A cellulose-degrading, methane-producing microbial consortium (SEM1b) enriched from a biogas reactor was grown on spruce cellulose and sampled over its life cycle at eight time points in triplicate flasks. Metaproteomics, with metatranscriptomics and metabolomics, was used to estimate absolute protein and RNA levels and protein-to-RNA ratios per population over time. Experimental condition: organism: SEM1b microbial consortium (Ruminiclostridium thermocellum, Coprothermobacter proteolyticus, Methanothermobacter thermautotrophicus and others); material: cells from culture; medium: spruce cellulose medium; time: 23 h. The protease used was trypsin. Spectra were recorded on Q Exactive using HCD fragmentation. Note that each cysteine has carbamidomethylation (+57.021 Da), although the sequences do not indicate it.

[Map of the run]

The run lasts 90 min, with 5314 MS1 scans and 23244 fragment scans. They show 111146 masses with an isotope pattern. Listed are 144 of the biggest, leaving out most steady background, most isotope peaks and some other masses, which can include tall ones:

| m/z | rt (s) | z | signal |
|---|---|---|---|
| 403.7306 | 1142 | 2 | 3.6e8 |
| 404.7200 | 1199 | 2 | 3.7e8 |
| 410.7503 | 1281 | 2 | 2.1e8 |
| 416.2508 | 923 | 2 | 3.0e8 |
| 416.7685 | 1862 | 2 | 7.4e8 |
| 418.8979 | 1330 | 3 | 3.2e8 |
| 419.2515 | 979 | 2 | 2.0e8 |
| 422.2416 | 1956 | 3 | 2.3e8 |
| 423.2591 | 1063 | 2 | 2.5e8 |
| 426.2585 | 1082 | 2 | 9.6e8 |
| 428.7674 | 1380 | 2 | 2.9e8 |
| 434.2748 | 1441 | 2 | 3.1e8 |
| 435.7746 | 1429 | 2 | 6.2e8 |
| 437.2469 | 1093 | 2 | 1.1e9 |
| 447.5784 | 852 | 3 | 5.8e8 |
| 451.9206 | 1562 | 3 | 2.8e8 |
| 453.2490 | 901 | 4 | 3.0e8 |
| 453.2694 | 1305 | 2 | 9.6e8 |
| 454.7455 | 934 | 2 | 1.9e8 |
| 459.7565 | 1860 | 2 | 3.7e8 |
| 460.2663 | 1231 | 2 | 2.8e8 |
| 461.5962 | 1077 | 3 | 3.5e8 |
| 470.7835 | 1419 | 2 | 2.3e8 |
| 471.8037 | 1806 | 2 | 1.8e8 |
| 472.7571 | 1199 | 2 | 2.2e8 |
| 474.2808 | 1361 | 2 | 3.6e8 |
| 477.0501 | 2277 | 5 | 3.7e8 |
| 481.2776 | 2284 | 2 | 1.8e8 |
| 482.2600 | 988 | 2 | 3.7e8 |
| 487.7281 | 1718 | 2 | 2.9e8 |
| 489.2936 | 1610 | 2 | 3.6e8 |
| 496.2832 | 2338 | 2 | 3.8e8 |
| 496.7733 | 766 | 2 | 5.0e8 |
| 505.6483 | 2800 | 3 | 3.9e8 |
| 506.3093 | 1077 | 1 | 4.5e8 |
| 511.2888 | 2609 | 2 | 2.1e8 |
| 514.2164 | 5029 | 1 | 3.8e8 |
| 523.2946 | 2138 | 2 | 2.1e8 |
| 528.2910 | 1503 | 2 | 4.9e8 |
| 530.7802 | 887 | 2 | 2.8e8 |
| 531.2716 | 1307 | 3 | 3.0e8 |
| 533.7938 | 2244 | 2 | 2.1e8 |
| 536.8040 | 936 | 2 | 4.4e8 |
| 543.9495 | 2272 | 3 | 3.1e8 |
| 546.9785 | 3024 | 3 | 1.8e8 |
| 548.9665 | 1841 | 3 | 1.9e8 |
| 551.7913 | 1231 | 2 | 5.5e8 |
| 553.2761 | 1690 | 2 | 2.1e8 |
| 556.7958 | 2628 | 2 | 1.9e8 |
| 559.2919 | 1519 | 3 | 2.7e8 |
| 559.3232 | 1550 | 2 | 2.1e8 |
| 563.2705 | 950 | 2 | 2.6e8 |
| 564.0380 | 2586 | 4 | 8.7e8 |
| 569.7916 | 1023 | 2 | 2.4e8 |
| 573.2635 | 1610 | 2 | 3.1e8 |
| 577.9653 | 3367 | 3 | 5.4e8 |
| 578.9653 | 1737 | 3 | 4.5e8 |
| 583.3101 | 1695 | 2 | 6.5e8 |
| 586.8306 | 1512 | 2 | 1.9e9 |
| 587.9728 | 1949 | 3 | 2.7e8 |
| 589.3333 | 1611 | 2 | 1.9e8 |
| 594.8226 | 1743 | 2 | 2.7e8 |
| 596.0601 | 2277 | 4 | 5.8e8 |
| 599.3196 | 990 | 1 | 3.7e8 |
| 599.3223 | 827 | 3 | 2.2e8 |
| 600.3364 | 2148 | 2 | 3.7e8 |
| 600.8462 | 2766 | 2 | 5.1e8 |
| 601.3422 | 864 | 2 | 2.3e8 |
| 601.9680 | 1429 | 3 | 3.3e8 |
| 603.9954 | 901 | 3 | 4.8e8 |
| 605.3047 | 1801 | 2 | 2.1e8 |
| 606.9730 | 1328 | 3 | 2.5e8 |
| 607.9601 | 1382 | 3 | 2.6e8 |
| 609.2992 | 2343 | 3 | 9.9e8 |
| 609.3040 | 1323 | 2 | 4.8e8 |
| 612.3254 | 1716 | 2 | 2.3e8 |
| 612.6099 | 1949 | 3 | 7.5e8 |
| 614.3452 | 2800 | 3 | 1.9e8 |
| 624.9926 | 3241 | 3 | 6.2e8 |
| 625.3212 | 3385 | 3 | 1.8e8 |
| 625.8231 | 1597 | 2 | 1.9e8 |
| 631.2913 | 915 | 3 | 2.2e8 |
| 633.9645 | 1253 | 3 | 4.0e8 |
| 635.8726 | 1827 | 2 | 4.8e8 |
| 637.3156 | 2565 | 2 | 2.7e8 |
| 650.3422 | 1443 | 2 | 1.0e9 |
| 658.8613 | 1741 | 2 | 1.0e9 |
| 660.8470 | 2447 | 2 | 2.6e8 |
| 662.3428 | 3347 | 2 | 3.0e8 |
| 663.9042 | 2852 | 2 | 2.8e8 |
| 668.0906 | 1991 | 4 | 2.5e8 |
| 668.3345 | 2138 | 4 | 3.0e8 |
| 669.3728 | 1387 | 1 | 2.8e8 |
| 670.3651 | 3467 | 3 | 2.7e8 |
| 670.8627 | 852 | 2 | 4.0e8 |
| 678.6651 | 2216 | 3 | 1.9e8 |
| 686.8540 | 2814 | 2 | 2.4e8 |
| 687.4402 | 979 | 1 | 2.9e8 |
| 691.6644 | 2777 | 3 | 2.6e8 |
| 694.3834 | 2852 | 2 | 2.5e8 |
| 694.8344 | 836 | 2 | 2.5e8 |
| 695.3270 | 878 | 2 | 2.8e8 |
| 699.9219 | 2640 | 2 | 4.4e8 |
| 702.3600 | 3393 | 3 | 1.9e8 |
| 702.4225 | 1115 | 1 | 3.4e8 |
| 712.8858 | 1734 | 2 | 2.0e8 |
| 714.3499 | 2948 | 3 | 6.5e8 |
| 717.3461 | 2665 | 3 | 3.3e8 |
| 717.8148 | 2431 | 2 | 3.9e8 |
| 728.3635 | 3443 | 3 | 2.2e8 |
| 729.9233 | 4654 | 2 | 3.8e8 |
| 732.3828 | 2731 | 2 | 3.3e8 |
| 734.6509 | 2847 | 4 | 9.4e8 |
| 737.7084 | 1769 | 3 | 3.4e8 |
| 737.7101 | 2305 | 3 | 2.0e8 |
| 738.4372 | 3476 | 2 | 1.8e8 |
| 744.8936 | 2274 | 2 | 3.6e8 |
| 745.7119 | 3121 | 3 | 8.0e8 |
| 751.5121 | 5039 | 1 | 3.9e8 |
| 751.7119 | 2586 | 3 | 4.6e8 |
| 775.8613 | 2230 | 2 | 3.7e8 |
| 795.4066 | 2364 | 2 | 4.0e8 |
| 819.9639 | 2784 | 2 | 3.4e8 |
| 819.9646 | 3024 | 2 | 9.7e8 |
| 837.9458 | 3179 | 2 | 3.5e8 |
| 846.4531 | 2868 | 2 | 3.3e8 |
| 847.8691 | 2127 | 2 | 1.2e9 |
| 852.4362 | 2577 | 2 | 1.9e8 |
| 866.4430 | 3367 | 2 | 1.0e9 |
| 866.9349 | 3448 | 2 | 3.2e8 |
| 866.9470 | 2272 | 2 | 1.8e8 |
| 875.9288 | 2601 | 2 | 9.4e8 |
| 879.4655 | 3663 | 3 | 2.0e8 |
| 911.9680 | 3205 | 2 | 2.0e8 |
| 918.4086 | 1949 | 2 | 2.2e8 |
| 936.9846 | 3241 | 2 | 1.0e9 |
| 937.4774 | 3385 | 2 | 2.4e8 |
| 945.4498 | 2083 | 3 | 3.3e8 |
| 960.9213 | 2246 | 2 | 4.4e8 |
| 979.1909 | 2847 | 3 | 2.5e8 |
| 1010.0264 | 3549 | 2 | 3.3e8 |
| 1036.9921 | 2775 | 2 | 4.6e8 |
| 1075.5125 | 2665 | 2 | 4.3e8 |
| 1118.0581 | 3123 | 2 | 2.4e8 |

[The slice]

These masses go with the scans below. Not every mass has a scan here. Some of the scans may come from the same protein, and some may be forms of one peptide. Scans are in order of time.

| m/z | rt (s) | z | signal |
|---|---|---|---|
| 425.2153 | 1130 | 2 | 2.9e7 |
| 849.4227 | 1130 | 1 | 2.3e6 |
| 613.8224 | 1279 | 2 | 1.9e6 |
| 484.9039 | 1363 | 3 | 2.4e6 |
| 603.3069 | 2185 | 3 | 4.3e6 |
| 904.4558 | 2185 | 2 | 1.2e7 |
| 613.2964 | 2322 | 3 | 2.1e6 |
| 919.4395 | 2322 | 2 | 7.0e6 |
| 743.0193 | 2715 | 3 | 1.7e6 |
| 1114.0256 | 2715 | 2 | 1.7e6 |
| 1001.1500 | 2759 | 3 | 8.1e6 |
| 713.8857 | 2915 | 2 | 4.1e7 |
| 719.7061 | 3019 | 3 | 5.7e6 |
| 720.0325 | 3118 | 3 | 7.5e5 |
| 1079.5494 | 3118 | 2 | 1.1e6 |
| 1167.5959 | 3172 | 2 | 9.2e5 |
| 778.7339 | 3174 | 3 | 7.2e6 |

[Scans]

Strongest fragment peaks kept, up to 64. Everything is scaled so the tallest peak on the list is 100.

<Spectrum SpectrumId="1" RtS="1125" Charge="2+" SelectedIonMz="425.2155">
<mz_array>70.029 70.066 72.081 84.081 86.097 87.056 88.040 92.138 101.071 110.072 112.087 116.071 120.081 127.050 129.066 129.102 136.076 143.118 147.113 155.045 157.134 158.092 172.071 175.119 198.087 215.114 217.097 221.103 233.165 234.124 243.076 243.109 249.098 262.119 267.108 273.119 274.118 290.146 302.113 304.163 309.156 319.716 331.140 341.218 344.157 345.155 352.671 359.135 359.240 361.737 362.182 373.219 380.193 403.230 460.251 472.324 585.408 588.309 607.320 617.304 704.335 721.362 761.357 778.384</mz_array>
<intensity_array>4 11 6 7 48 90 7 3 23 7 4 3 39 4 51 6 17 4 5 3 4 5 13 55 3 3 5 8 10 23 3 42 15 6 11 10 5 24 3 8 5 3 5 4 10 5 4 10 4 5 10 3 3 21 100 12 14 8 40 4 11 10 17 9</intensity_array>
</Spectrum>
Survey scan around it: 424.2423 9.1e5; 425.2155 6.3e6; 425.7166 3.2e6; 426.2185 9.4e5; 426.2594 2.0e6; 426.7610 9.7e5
Proposed peptide: AGNFGIDR, almost certain
Source protein: Flagellar hook protein FlgE (Cthe_0474, A3DCN3, Acetivibrio thermocellus)
Labelled peaks: 86.097 [imm(L/I)], 87.056 [imm(N)], 88.040 [imm(D)], 101.071 [a2], 112.087 [imm(R-NH3)], 120.081 [imm(F)], 129.066 [b2], 158.092 [y1-NH3], 172.071 [GN internal], 175.119 [y1], 215.114 [a3], 234.124 [NF-CO internal], 243.109 [b3], 262.119 [NF internal], 273.119 [y2-NH3], 290.146 [y2], 304.163 [y5^2+], 352.671 [y6-NH3^2+], 403.230 [y3], 460.251 [y4], 607.320 [y5], 704.335 [y6-NH3], 721.362 [y6], 761.357 [y7-NH3], 778.384 [y7]

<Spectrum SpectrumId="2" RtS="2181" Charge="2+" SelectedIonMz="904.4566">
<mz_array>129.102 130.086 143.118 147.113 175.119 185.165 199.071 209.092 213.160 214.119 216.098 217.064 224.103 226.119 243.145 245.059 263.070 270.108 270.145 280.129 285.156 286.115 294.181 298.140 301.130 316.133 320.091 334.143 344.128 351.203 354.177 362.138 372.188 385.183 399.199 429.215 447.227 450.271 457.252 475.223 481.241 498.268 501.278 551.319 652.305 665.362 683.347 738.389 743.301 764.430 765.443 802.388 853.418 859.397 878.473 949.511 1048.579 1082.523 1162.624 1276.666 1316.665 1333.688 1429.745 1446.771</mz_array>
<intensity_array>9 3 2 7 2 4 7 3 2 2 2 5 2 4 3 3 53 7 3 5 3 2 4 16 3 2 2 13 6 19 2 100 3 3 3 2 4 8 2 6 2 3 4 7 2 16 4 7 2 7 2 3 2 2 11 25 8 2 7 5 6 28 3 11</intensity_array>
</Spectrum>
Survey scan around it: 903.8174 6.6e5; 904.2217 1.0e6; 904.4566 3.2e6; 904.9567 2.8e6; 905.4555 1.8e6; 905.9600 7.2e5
Proposed peptide: M[Oxidation]DVIGNNVANVNTVGFK, almost certain
Source protein: Flagellar hook protein FlgE (Cthe_0474, A3DCN3, Acetivibrio thermocellus)
Labelled peaks: 129.102 [y1-H2O], 130.086 [y1-NH3], 147.113 [y1], 185.165 [VI-CO internal], 199.071 [b2-CH4SO], 213.160 [VI internal], 214.119 [NV internal], 216.098 [NT internal], 245.059 [b2-H2O], 263.070 [b2], 285.156 [IGN internal], 286.115 [GNN internal], 294.181 [y2], 298.140 [b3-CH4SO], 334.143 [a3], 344.128 [b3-H2O], 351.203 [y3], 362.138 [b3], 372.188 [NTVG internal], 385.183 [GNNV internal], 399.199 [IGNN internal], 447.227 [a4], 450.271 [y4], 475.223 [b4], 551.319 [y5], 665.362 [y6], 743.301 [b7-NH3], 764.430 [y7], 859.397 [b8], 878.473 [y8], 949.511 [y9], 1048.579 [y10], 1162.624 [y11], 1276.666 [y12], 1316.665 [y13-NH3], 1333.688 [y13], 1429.745 [y14-NH3], 1446.771 [y14]

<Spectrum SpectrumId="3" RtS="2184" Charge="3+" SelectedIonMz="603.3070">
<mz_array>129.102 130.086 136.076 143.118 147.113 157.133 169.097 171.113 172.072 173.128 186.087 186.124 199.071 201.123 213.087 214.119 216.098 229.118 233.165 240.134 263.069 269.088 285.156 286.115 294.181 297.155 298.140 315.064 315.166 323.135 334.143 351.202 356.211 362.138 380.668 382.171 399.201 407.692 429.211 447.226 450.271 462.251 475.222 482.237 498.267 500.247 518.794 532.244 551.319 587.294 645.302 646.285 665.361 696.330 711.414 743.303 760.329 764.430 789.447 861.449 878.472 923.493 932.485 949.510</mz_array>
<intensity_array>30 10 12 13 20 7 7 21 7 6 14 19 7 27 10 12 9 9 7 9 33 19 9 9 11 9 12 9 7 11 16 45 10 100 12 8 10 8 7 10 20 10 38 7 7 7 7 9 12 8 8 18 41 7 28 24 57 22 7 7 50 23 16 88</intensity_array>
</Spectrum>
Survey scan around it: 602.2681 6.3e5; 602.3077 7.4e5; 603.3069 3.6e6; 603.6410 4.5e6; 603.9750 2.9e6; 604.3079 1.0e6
The same neutral mass as scan 2, at another charge and at about the same time. Shared peaks include scan 2's y2, y3, y4, y5, y6, y7, y8 and y9.
Proposed peptide: M[Oxidation]DVIGNNVANVNTVGFK, almost certain
Source protein: Flagellar hook protein FlgE (Cthe_0474, A3DCN3, Acetivibrio thermocellus)
Labelled peaks: 129.102 [y1-H2O], 130.086 [y1-NH3], 143.118 [IG-CO internal], 147.113 [y1], 171.113 [IG internal], 172.072 [GN internal], 173.128 [TV-CO internal], 186.087 [AN internal], 186.124 [NV-CO internal], 199.071 [b2-CH4SO], 201.123 [TV internal], 214.119 [NV internal], 216.098 [NT internal], 263.069 [b2], 285.156 [IGN internal], 286.115 [GNN internal], 294.181 [y2], 297.155 [VNT-H2O internal], 298.140 [b3-CH4SO], 315.166 [VNT internal], 334.143 [a3], 351.202 [y3], 362.138 [b3], 399.201 [IGNN internal], 429.211 [NVNT internal], 447.226 [a4], 450.271 [y4], 475.222 [b4], 532.244 [b5], 551.319 [y5], 646.285 [b6], 665.361 [y6], 696.330 [b7-CH4SO], 743.303 [b7-NH3], 760.329 [b7], 764.430 [y7], 861.449 [y8-NH3], 878.472 [y8], 932.485 [y9-NH3], 949.510 [y9]

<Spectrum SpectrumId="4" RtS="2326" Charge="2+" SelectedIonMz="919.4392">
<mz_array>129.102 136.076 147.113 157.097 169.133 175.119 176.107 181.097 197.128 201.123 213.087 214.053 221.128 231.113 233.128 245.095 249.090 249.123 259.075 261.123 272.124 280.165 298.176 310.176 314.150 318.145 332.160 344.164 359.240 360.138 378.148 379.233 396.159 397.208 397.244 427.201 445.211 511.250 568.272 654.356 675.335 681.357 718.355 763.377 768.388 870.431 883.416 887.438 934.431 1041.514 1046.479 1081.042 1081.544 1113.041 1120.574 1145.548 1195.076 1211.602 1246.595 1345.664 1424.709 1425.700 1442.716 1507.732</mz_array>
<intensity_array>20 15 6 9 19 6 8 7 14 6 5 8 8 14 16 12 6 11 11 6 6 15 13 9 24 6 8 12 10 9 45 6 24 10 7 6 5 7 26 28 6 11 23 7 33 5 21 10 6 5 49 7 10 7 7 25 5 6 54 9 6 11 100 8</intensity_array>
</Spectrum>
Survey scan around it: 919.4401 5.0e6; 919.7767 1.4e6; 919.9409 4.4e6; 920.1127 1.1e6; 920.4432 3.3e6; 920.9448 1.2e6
Proposed peptide: FTM[Oxidation]PVTVYDSLGNSYK, almost certain
Source protein: Flagellar hook protein FlgE (Cthe_0474, A3DCN3, Acetivibrio thermocellus)
Labelled peaks: 129.102 [y1-H2O], 136.076 [imm(Y)], 147.113 [y1], 169.133 [PV-CO internal], 197.128 [PV internal], 201.123 [VT internal], 221.128 [a2], 231.113 [b2-H2O], 245.095 [M[Oxidation]P internal], 249.090 [TM[Oxidation] internal], 249.123 [b2], 280.165 [PVT-H2O internal], 298.176 [PVT internal], 310.176 [y2], 332.160 [b3-CH4SO], 344.164 [M[Oxidation]PV internal], 378.148 [b3-H2O], 396.159 [b3], 397.208 [y3], 397.244 [PVTV internal], 445.211 [TM[Oxidation]PV internal], 511.250 [y4], 568.272 [y5], 675.335 [PVTVYD internal], 681.357 [y6], 768.388 [y7], 883.416 [y8], 887.438 [p-CH4SO^2+], 1046.479 [y9], 1145.548 [y10], 1246.595 [y11], 1345.664 [y12], 1424.709 [y13-H2O], 1425.700 [y13-NH3], 1442.716 [y13]

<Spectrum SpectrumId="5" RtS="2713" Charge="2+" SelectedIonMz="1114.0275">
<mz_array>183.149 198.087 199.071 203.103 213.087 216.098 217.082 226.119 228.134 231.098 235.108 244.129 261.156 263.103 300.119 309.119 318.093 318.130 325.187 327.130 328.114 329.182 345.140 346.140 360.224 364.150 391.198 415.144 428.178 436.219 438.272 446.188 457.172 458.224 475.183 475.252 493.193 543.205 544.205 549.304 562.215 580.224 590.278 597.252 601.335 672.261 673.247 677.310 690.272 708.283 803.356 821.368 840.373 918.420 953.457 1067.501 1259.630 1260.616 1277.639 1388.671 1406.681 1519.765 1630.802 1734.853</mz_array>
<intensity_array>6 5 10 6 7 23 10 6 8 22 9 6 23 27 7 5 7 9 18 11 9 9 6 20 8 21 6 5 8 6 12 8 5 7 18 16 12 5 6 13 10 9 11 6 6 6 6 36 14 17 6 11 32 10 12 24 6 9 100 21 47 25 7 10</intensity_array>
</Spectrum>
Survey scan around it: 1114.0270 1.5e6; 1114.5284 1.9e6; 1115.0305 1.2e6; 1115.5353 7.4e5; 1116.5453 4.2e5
Proposed peptide: FDTESQIEPINLYSDDVNK, almost certain
Source protein: Flagellar hook protein FlgE (Cthe_0474, A3DCN3, Acetivibrio thermocellus)
Labelled peaks: 198.087 [SQ-H2O internal], 199.071 [DT-H2O internal], 203.103 [TE-CO internal], 213.087 [TE-H2O internal], 216.098 [SQ internal], 217.082 [DT internal], 228.134 [IN internal], 231.098 [TE internal], 235.108 [a2], 244.129 [y2-NH3], 261.156 [y2], 263.103 [b2], 300.119 [TES-H2O internal], 318.093 [SDD internal], 318.130 [TES internal], 325.187 [PIN internal], 327.130 [ESQ-H2O internal], 329.182 [SQI internal], 345.140 [ESQ internal], 346.140 [b3-H2O], 360.224 [y3], 364.150 [b3], 391.198 [NLY internal], 438.272 [PINL internal], 446.188 [TESQ internal], 458.224 [y4-NH3], 475.183 [b4-H2O], 475.252 [y4], 493.193 [b4], 562.215 [b5-H2O], 580.224 [b5], 590.278 [y5], 601.335 [PINLY internal], 677.310 [y6], 690.272 [b6-H2O], 708.283 [b6], 803.356 [b7-H2O], 821.368 [b7], 840.373 [y7], 953.457 [y8], 1067.501 [y9], 1259.630 [y11-H2O], 1260.616 [y11-NH3], 1277.639 [y11], 1388.671 [y12-H2O], 1406.681 [y12], 1519.765 [y13], 1630.802 [y14-NH3], 1734.853 [y15]

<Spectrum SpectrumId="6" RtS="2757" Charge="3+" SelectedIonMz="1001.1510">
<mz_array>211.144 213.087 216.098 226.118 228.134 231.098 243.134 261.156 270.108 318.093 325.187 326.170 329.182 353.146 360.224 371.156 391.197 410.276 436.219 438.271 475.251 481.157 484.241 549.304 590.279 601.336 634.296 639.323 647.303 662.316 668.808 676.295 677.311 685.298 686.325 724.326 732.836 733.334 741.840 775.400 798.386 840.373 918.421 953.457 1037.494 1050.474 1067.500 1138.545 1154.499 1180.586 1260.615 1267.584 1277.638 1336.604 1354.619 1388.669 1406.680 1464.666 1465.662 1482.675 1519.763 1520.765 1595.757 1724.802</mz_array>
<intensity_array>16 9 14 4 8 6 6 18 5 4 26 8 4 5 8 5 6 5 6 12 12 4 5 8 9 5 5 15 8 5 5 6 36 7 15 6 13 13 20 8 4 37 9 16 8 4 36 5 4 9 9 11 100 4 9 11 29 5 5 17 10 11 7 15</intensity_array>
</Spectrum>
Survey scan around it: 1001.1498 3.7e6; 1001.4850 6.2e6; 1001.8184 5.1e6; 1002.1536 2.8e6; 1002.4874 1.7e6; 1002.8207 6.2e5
Against scan 5, this peptide measures about 774.39 Da heavier. Recurring here: that scan's y5, y6, y7, y8, y9, y11, y12 and y13. Shifted by that mass: that scan's b2 to 1037.494 (b9 here), b3 to 1138.545 (b10 here), b4 to 1267.584 (b11 here), b5 to 1354.619 (b12 here), b6 to 1482.675 (b13 here).
Proposed peptide: LPDGTYKFDTESQIEPINLYSDDVNK, almost certain
Source protein: Flagellar hook protein FlgE (Cthe_0474, A3DCN3, Acetivibrio thermocellus)
Labelled peaks: 211.144 [b2], 213.087 [PD internal], 216.098 [SQ internal], 228.134 [IN internal], 231.098 [TE internal], 243.134 [IE internal], 261.156 [y2], 270.108 [PDG internal], 318.093 [SDD internal], 325.187 [PIN internal], 326.170 [b3], 329.182 [SQI internal], 360.224 [y3], 371.156 [PDGT internal], 391.197 [KFD internal], 438.271 [PINL internal], 475.251 [y4], 481.157 [YSDD internal], 484.241 [b5], 590.279 [y5], 601.336 [PINLY internal], 634.296 [b11^2+], 639.323 [y11^2+], 647.303 [b6], 662.316 [PDGTYK internal], 668.808 [b12-H2O^2+], 677.311 [y6], 732.836 [b13-H2O^2+], 733.334 [b13-NH3^2+], 741.840 [b13^2+], 775.400 [b7], 798.386 [b14^2+], 840.373 [y7], 953.457 [y8], 1037.494 [b9], 1050.474 [y9-NH3], 1067.500 [y9], 1138.545 [b10], 1180.586 [y10], 1260.615 [y11-NH3], 1267.584 [b11], 1277.638 [y11], 1336.604 [b12-H2O], 1354.619 [b12], 1388.669 [y12-H2O], 1406.680 [y12], 1464.666 [b13-H2O], 1465.662 [b13-NH3], 1482.675 [b13], 1519.763 [y13], 1520.765 [y13 isotope], 1595.757 [b14], 1724.802 [b15]

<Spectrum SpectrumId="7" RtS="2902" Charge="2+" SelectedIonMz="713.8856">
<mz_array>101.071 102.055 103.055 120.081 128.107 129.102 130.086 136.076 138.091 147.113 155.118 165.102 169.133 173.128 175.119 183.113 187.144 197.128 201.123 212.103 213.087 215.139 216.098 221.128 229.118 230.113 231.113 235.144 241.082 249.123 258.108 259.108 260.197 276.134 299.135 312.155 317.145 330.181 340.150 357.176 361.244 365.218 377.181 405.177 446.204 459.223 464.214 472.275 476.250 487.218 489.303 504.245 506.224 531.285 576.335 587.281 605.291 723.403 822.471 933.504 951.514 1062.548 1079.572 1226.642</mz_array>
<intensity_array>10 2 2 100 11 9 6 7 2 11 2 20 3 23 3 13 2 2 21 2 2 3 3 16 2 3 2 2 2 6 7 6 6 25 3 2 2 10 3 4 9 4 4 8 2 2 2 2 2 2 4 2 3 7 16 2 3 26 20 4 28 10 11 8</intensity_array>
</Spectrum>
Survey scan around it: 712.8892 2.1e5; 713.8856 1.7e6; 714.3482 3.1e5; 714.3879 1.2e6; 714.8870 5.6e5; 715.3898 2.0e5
Proposed peptide: VTFQEVFSQTLK, almost certain
Source protein: Flagellar hook protein FlgE (Cthe_0474, A3DCN3, Acetivibrio thermocellus)
Labelled peaks: 101.071 [imm(Q)], 102.055 [imm(E)], 120.081 [imm(F)], 129.102 [y1-H2O], 130.086 [y1-NH3], 147.113 [y1], 173.128 [a2], 183.113 [b2-H2O], 187.144 [TL-CO internal], 197.128 [TL-H2O internal], 201.123 [b2], 212.103 [QT-H2O internal], 215.139 [TL internal], 216.098 [SQ internal], 221.128 [TF-CO internal], 229.118 [EV internal], 230.113 [QT internal], 231.113 [TF-H2O internal], 249.123 [TF internal], 258.108 [QE internal], 260.197 [y2], 276.134 [FQ internal], 299.135 [SQT-H2O internal], 317.145 [SQT internal], 330.181 [b3-H2O], 357.176 [QEV internal], 361.244 [y3], 377.181 [TFQ internal], 405.177 [FQE internal], 459.223 [b4-NH3], 464.214 [FSQT internal], 472.275 [y4-NH3], 476.250 [b4], 489.303 [y4], 504.245 [FQEV internal], 506.224 [TFQE internal], 531.285 [y9-H2O^2+], 576.335 [y5], 587.281 [b5-H2O], 605.291 [b5], 723.403 [y6], 822.471 [y7], 933.504 [y8-H2O], 951.514 [y8], 1062.548 [y9-NH3], 1079.572 [y9], 1226.642 [y10]

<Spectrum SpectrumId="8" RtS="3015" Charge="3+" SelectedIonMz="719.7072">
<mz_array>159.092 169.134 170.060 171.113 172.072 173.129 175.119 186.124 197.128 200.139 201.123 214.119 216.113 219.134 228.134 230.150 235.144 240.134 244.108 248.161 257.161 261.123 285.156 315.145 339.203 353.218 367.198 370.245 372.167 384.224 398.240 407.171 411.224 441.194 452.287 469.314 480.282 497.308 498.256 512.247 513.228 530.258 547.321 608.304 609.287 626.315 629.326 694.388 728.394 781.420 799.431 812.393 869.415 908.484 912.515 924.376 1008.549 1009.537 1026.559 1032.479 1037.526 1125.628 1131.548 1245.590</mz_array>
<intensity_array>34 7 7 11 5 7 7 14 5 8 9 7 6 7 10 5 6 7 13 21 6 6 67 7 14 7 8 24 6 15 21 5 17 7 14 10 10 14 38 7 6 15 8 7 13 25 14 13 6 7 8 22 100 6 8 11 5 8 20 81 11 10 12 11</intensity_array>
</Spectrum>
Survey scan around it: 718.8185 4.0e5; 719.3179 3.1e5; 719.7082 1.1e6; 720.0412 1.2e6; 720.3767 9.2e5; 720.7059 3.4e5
Proposed peptide: LGNLVTGSGLNVYGWQSYTK, almost certain
Source protein: Flagellar hook protein FlgE (Cthe_0474, A3DCN3, Acetivibrio thermocellus)
Labelled peaks: 159.092 [imm(W)], 171.113 [b2], 172.072 [GN internal], 173.129 [VT-CO internal], 186.124 [NV-CO internal], 200.139 [NL-CO internal], 201.123 [VT internal], 214.119 [NV internal], 216.113 [GW-CO internal], 228.134 [NL internal], 230.150 [y2-H2O], 244.108 [GW internal], 248.161 [y2], 257.161 [a3], 285.156 [b3], 315.145 [WQ internal], 370.245 [a4], 372.167 [GWQ internal], 384.224 [GNLV internal], 398.240 [b4], 407.171 [YGW internal], 411.224 [y3], 469.314 [a5], 480.282 [b5-NH3], 497.308 [b5], 498.256 [y4], 608.304 [y5-H2O], 609.287 [y5-NH3], 626.315 [y5], 781.420 [b9-H2O], 799.431 [b9], 812.393 [y6], 869.415 [y7], 912.515 [b10], 1008.549 [b11-H2O], 1009.537 [b11-NH3], 1026.559 [b11], 1032.479 [y8], 1125.628 [b12], 1131.548 [y9], 1245.590 [y10]

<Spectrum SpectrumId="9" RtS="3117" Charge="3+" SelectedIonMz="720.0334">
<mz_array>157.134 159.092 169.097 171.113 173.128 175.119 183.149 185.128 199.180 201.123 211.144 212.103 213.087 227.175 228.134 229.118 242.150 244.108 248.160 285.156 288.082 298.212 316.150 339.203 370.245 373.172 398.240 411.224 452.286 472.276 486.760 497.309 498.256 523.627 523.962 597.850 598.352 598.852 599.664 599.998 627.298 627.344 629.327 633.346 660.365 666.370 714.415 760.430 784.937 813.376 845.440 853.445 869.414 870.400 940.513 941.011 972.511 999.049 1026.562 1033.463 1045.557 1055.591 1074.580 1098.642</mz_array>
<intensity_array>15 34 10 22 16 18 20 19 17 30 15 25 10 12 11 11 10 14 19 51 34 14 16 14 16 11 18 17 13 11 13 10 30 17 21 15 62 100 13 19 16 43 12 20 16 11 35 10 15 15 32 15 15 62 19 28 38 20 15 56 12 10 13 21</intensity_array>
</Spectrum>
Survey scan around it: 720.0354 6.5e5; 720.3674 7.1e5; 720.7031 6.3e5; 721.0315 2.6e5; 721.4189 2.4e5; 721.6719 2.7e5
Against scan 8, this peptide measures about 0.98 Da heavier. Shared peaks include scan 8's b2, b3, b4, b5, b11, y2, y3 and y4. Shifted by that mass: scan 8's y5 to 627.298, y6 to 813.376, y7 to 870.400, y8 to 1033.463.
Proposed peptide: LGNLVTGSGLNVYGWQ[Deamidated]SYTK, almost certain
Source protein: Flagellar hook protein FlgE (Cthe_0474, A3DCN3, Acetivibrio thermocellus)
Labelled peaks: 159.092 [imm(W)], 171.113 [b2], 248.160 [y2], 285.156 [b3], 370.245 [a4], 398.240 [b4], 411.224 [y3], 497.309 [b5], 498.256 [y4], 598.352 [b6], 627.298 [y5], 813.376 [y6], 870.400 [y7], 1026.562 [b11], 1033.463 [y8]

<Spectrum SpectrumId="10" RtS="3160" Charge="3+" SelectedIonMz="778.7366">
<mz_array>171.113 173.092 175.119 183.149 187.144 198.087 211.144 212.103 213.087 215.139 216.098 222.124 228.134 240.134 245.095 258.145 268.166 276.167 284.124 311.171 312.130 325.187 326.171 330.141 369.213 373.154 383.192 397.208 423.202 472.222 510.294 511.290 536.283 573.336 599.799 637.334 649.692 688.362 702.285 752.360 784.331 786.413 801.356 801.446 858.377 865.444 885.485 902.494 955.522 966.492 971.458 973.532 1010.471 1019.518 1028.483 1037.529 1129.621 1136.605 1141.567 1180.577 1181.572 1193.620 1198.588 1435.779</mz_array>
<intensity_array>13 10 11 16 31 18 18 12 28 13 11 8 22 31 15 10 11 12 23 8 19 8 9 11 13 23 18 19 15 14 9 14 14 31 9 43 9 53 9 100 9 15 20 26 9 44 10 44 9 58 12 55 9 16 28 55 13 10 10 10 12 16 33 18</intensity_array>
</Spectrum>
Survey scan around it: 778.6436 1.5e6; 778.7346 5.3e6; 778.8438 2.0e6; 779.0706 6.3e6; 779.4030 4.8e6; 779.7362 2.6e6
Proposed peptide: GGTNPM[Oxidation]QVGLGLGVATIDTLM[Oxidation]TR, almost certain
Source protein: Flagellar hook protein FlgE (Cthe_0474, A3DCN3, Acetivibrio thermocellus)
Labelled peaks: 171.113 [GL internal], 173.092 [AT internal], 175.119 [y1], 187.144 [TI-CO internal], 198.087 [b3-H2O], 212.103 [y3^2+], 215.139 [TI internal], 216.098 [b3], 228.134 [QV internal], 245.095 [PM[Oxidation] internal], 276.167 [y2], 312.130 [b4-H2O], 330.141 [b4], 373.154 [PM[Oxidation]Q internal], 423.202 [y3], 472.222 [PM[Oxidation]QV internal], 536.283 [y4], 573.336 [y5-CH4SO], 637.334 [y5], 688.362 [y6-CH4SO], 702.285 [b7], 752.360 [y6], 784.331 [b8-NH3], 801.356 [b8], 801.446 [y7-CH4SO], 858.377 [b9], 865.444 [y7], 902.494 [y8-CH4SO], 966.492 [y8], 971.458 [b10], 973.532 [y9-CH4SO], 1010.471 [b11-H2O], 1019.518 [y9-H2O], 1028.483 [b11], 1037.529 [y9], 1129.621 [y11-CH4SO], 1136.605 [y10], 1141.567 [b12], 1180.577 [b13-H2O], 1181.572 [b13-NH3], 1193.620 [y11], 1198.588 [b13]

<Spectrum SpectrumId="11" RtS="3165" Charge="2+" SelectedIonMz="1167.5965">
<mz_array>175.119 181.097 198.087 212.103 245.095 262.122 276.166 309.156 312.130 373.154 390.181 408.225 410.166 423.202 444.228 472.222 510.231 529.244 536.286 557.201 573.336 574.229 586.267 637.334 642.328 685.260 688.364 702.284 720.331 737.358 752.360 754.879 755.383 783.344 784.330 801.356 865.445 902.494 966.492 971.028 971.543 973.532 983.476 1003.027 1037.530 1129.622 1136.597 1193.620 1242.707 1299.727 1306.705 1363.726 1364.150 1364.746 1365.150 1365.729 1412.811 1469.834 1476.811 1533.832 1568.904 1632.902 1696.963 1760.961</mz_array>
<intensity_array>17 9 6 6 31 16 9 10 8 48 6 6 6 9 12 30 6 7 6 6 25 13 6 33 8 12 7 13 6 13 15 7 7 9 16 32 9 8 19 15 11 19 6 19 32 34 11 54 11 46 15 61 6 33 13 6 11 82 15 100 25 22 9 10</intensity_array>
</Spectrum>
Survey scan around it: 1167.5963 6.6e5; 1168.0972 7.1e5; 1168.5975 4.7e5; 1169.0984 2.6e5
The same neutral mass as scan 10, at another charge and at about the same time. Recurring here: that scan's y4, y5, y6, y7, y8, y9, y10 and y11.
Proposed peptide: GGTNPM[Oxidation]QVGLGLGVATIDTLM[Oxidation]TR, almost certain
Source protein: Flagellar hook protein FlgE (Cthe_0474, A3DCN3, Acetivibrio thermocellus)
Labelled peaks: 175.119 [y1], 198.087 [b3-H2O], 212.103 [NP internal], 245.095 [PM[Oxidation] internal], 276.166 [y2], 312.130 [b4-H2O], 373.154 [PM[Oxidation]Q internal], 410.166 [b5-NH3], 423.202 [y3], 472.222 [PM[Oxidation]QV internal], 510.231 [b6-CH4SO], 529.244 [PM[Oxidation]QVG internal], 536.286 [y4], 557.201 [b6-NH3], 573.336 [y5-CH4SO], 574.229 [b6], 637.334 [y5], 642.328 [PM[Oxidation]QVGL internal], 685.260 [b7-NH3], 688.364 [y6-CH4SO], 702.284 [b7], 737.358 [b8-CH4SO], 752.360 [y6], 783.344 [b8-H2O], 784.330 [b8-NH3], 801.356 [b8], 865.445 [y7], 902.494 [y8-CH4SO], 966.492 [y8], 971.028 [y19-CH4SO^2+], 973.532 [y9-CH4SO], 1003.027 [y19^2+], 1037.530 [y9], 1129.622 [y11-CH4SO], 1136.597 [y10], 1193.620 [y11], 1242.707 [y12-CH4SO], 1299.727 [y13-CH4SO], 1306.705 [y12], 1363.726 [y13], 1412.811 [y14-CH4SO], 1469.834 [y15-CH4SO], 1476.811 [y14], 1533.832 [y15], 1568.904 [y16-CH4SO], 1632.902 [y16], 1696.963 [y17-CH4SO], 1760.961 [y17]

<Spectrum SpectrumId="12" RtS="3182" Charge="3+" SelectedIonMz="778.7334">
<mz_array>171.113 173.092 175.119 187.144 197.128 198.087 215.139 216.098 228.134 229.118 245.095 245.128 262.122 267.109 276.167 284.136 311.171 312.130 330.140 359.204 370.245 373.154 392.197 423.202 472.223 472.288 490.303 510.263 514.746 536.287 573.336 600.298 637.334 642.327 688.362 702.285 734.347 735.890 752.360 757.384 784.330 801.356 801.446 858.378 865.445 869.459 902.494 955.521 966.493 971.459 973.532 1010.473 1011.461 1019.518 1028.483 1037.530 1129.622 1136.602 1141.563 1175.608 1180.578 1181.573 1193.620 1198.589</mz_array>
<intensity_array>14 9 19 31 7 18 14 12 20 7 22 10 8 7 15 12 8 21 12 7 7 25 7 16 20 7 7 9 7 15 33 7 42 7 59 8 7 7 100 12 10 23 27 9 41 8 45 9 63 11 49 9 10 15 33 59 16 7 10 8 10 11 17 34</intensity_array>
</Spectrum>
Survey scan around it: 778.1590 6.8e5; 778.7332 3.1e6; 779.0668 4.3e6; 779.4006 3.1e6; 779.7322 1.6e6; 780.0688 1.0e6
The same neutral mass as scan 11, in a different charge state and at about the same time. Shared peaks include scan 11's y4, y5, y6, y7, y8, y9, y10 and y11.
Proposed peptide: GGTNPM[Oxidation]QVGLGLGVATIDTLM[Oxidation]TR, almost certain
Source protein: Flagellar hook protein FlgE (Cthe_0474, A3DCN3, Acetivibrio thermocellus)
Labelled peaks: 171.113 [GL internal], 173.092 [AT internal], 175.119 [y1], 187.144 [TI-CO internal], 197.128 [TI-H2O internal], 198.087 [b3-H2O], 215.139 [TI internal], 216.098 [b3], 228.134 [QV internal], 229.118 [ID internal], 245.095 [PM[Oxidation] internal], 276.167 [y2], 312.130 [b4-H2O], 330.140 [b4], 359.204 [y3-CH4SO], 373.154 [PM[Oxidation]Q internal], 423.202 [y3], 472.223 [PM[Oxidation]QV internal], 472.288 [y4-CH4SO], 510.263 [y9-H2O^2+], 536.287 [y4], 573.336 [y5-CH4SO], 637.334 [y5], 642.327 [PM[Oxidation]QVGL internal], 688.362 [y6-CH4SO], 702.285 [b7], 734.347 [y6-H2O], 752.360 [y6], 784.330 [b8-NH3], 801.356 [b8], 801.446 [y7-CH4SO], 858.378 [b9], 865.445 [y7], 902.494 [y8-CH4SO], 966.493 [y8], 971.459 [b10], 973.532 [y9-CH4SO], 1010.473 [b11-H2O], 1011.461 [b11-NH3], 1019.518 [y9-H2O], 1028.483 [b11], 1037.530 [y9], 1129.622 [y11-CH4SO], 1136.602 [y10], 1141.563 [b12], 1175.608 [y11-H2O], 1180.578 [b13-H2O], 1181.573 [b13-NH3], 1193.620 [y11], 1198.589 [b13]

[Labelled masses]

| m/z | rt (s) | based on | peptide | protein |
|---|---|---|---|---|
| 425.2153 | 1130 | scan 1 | AGNFGIDR | Flagellar hook protein FlgE (A3DCN3) |
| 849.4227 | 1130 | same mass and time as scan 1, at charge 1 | AGNFGIDR | Flagellar hook protein FlgE (A3DCN3) |
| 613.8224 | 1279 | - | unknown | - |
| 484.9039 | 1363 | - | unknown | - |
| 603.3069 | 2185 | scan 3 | M[Oxidation]DVIGNNVANVNTVGFK | Flagellar hook protein FlgE (A3DCN3) |
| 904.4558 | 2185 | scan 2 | M[Oxidation]DVIGNNVANVNTVGFK | Flagellar hook protein FlgE (A3DCN3) |
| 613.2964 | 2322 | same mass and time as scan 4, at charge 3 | FTM[Oxidation]PVTVYDSLGNSYK | Flagellar hook protein FlgE (A3DCN3) |
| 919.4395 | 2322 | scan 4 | FTM[Oxidation]PVTVYDSLGNSYK | Flagellar hook protein FlgE (A3DCN3) |
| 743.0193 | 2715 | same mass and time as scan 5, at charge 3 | FDTESQIEPINLYSDDVNK | Flagellar hook protein FlgE (A3DCN3) |
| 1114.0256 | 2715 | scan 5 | FDTESQIEPINLYSDDVNK | Flagellar hook protein FlgE (A3DCN3) |
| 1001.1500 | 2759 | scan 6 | LPDGTYKFDTESQIEPINLYSDDVNK | Flagellar hook protein FlgE (A3DCN3) |
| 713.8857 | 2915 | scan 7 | VTFQEVFSQTLK | Flagellar hook protein FlgE (A3DCN3) |
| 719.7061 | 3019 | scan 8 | LGNLVTGSGLNVYGWQSYTK | Flagellar hook protein FlgE (A3DCN3) |
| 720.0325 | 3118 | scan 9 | LGNLVTGSGLNVYGWQ[Deamidated]SYTK | Flagellar hook protein FlgE (A3DCN3) |
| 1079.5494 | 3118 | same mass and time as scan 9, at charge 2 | LGNLVTGSGLNVYGWQ[Deamidated]SYTK | Flagellar hook protein FlgE (A3DCN3) |
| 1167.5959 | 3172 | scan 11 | GGTNPM[Oxidation]QVGLGLGVATIDTLM[Oxidation]TR | Flagellar hook protein FlgE (A3DCN3) |
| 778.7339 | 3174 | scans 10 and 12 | GGTNPM[Oxidation]QVGLGLGVATIDTLM[Oxidation]TR | Flagellar hook protein FlgE (A3DCN3) |

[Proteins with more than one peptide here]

- Scans 1, 2, 3, 4, 5, 6, 7, 8, 9, 10, 11 and 12: 8 peptides of Flagellar hook protein FlgE (Cthe_0474, A3DCN3, Acetivibrio thermocellus). These scans cover residues 19-35, 39-50, 62-84, 119-172 and 211-226 of its 440 residues.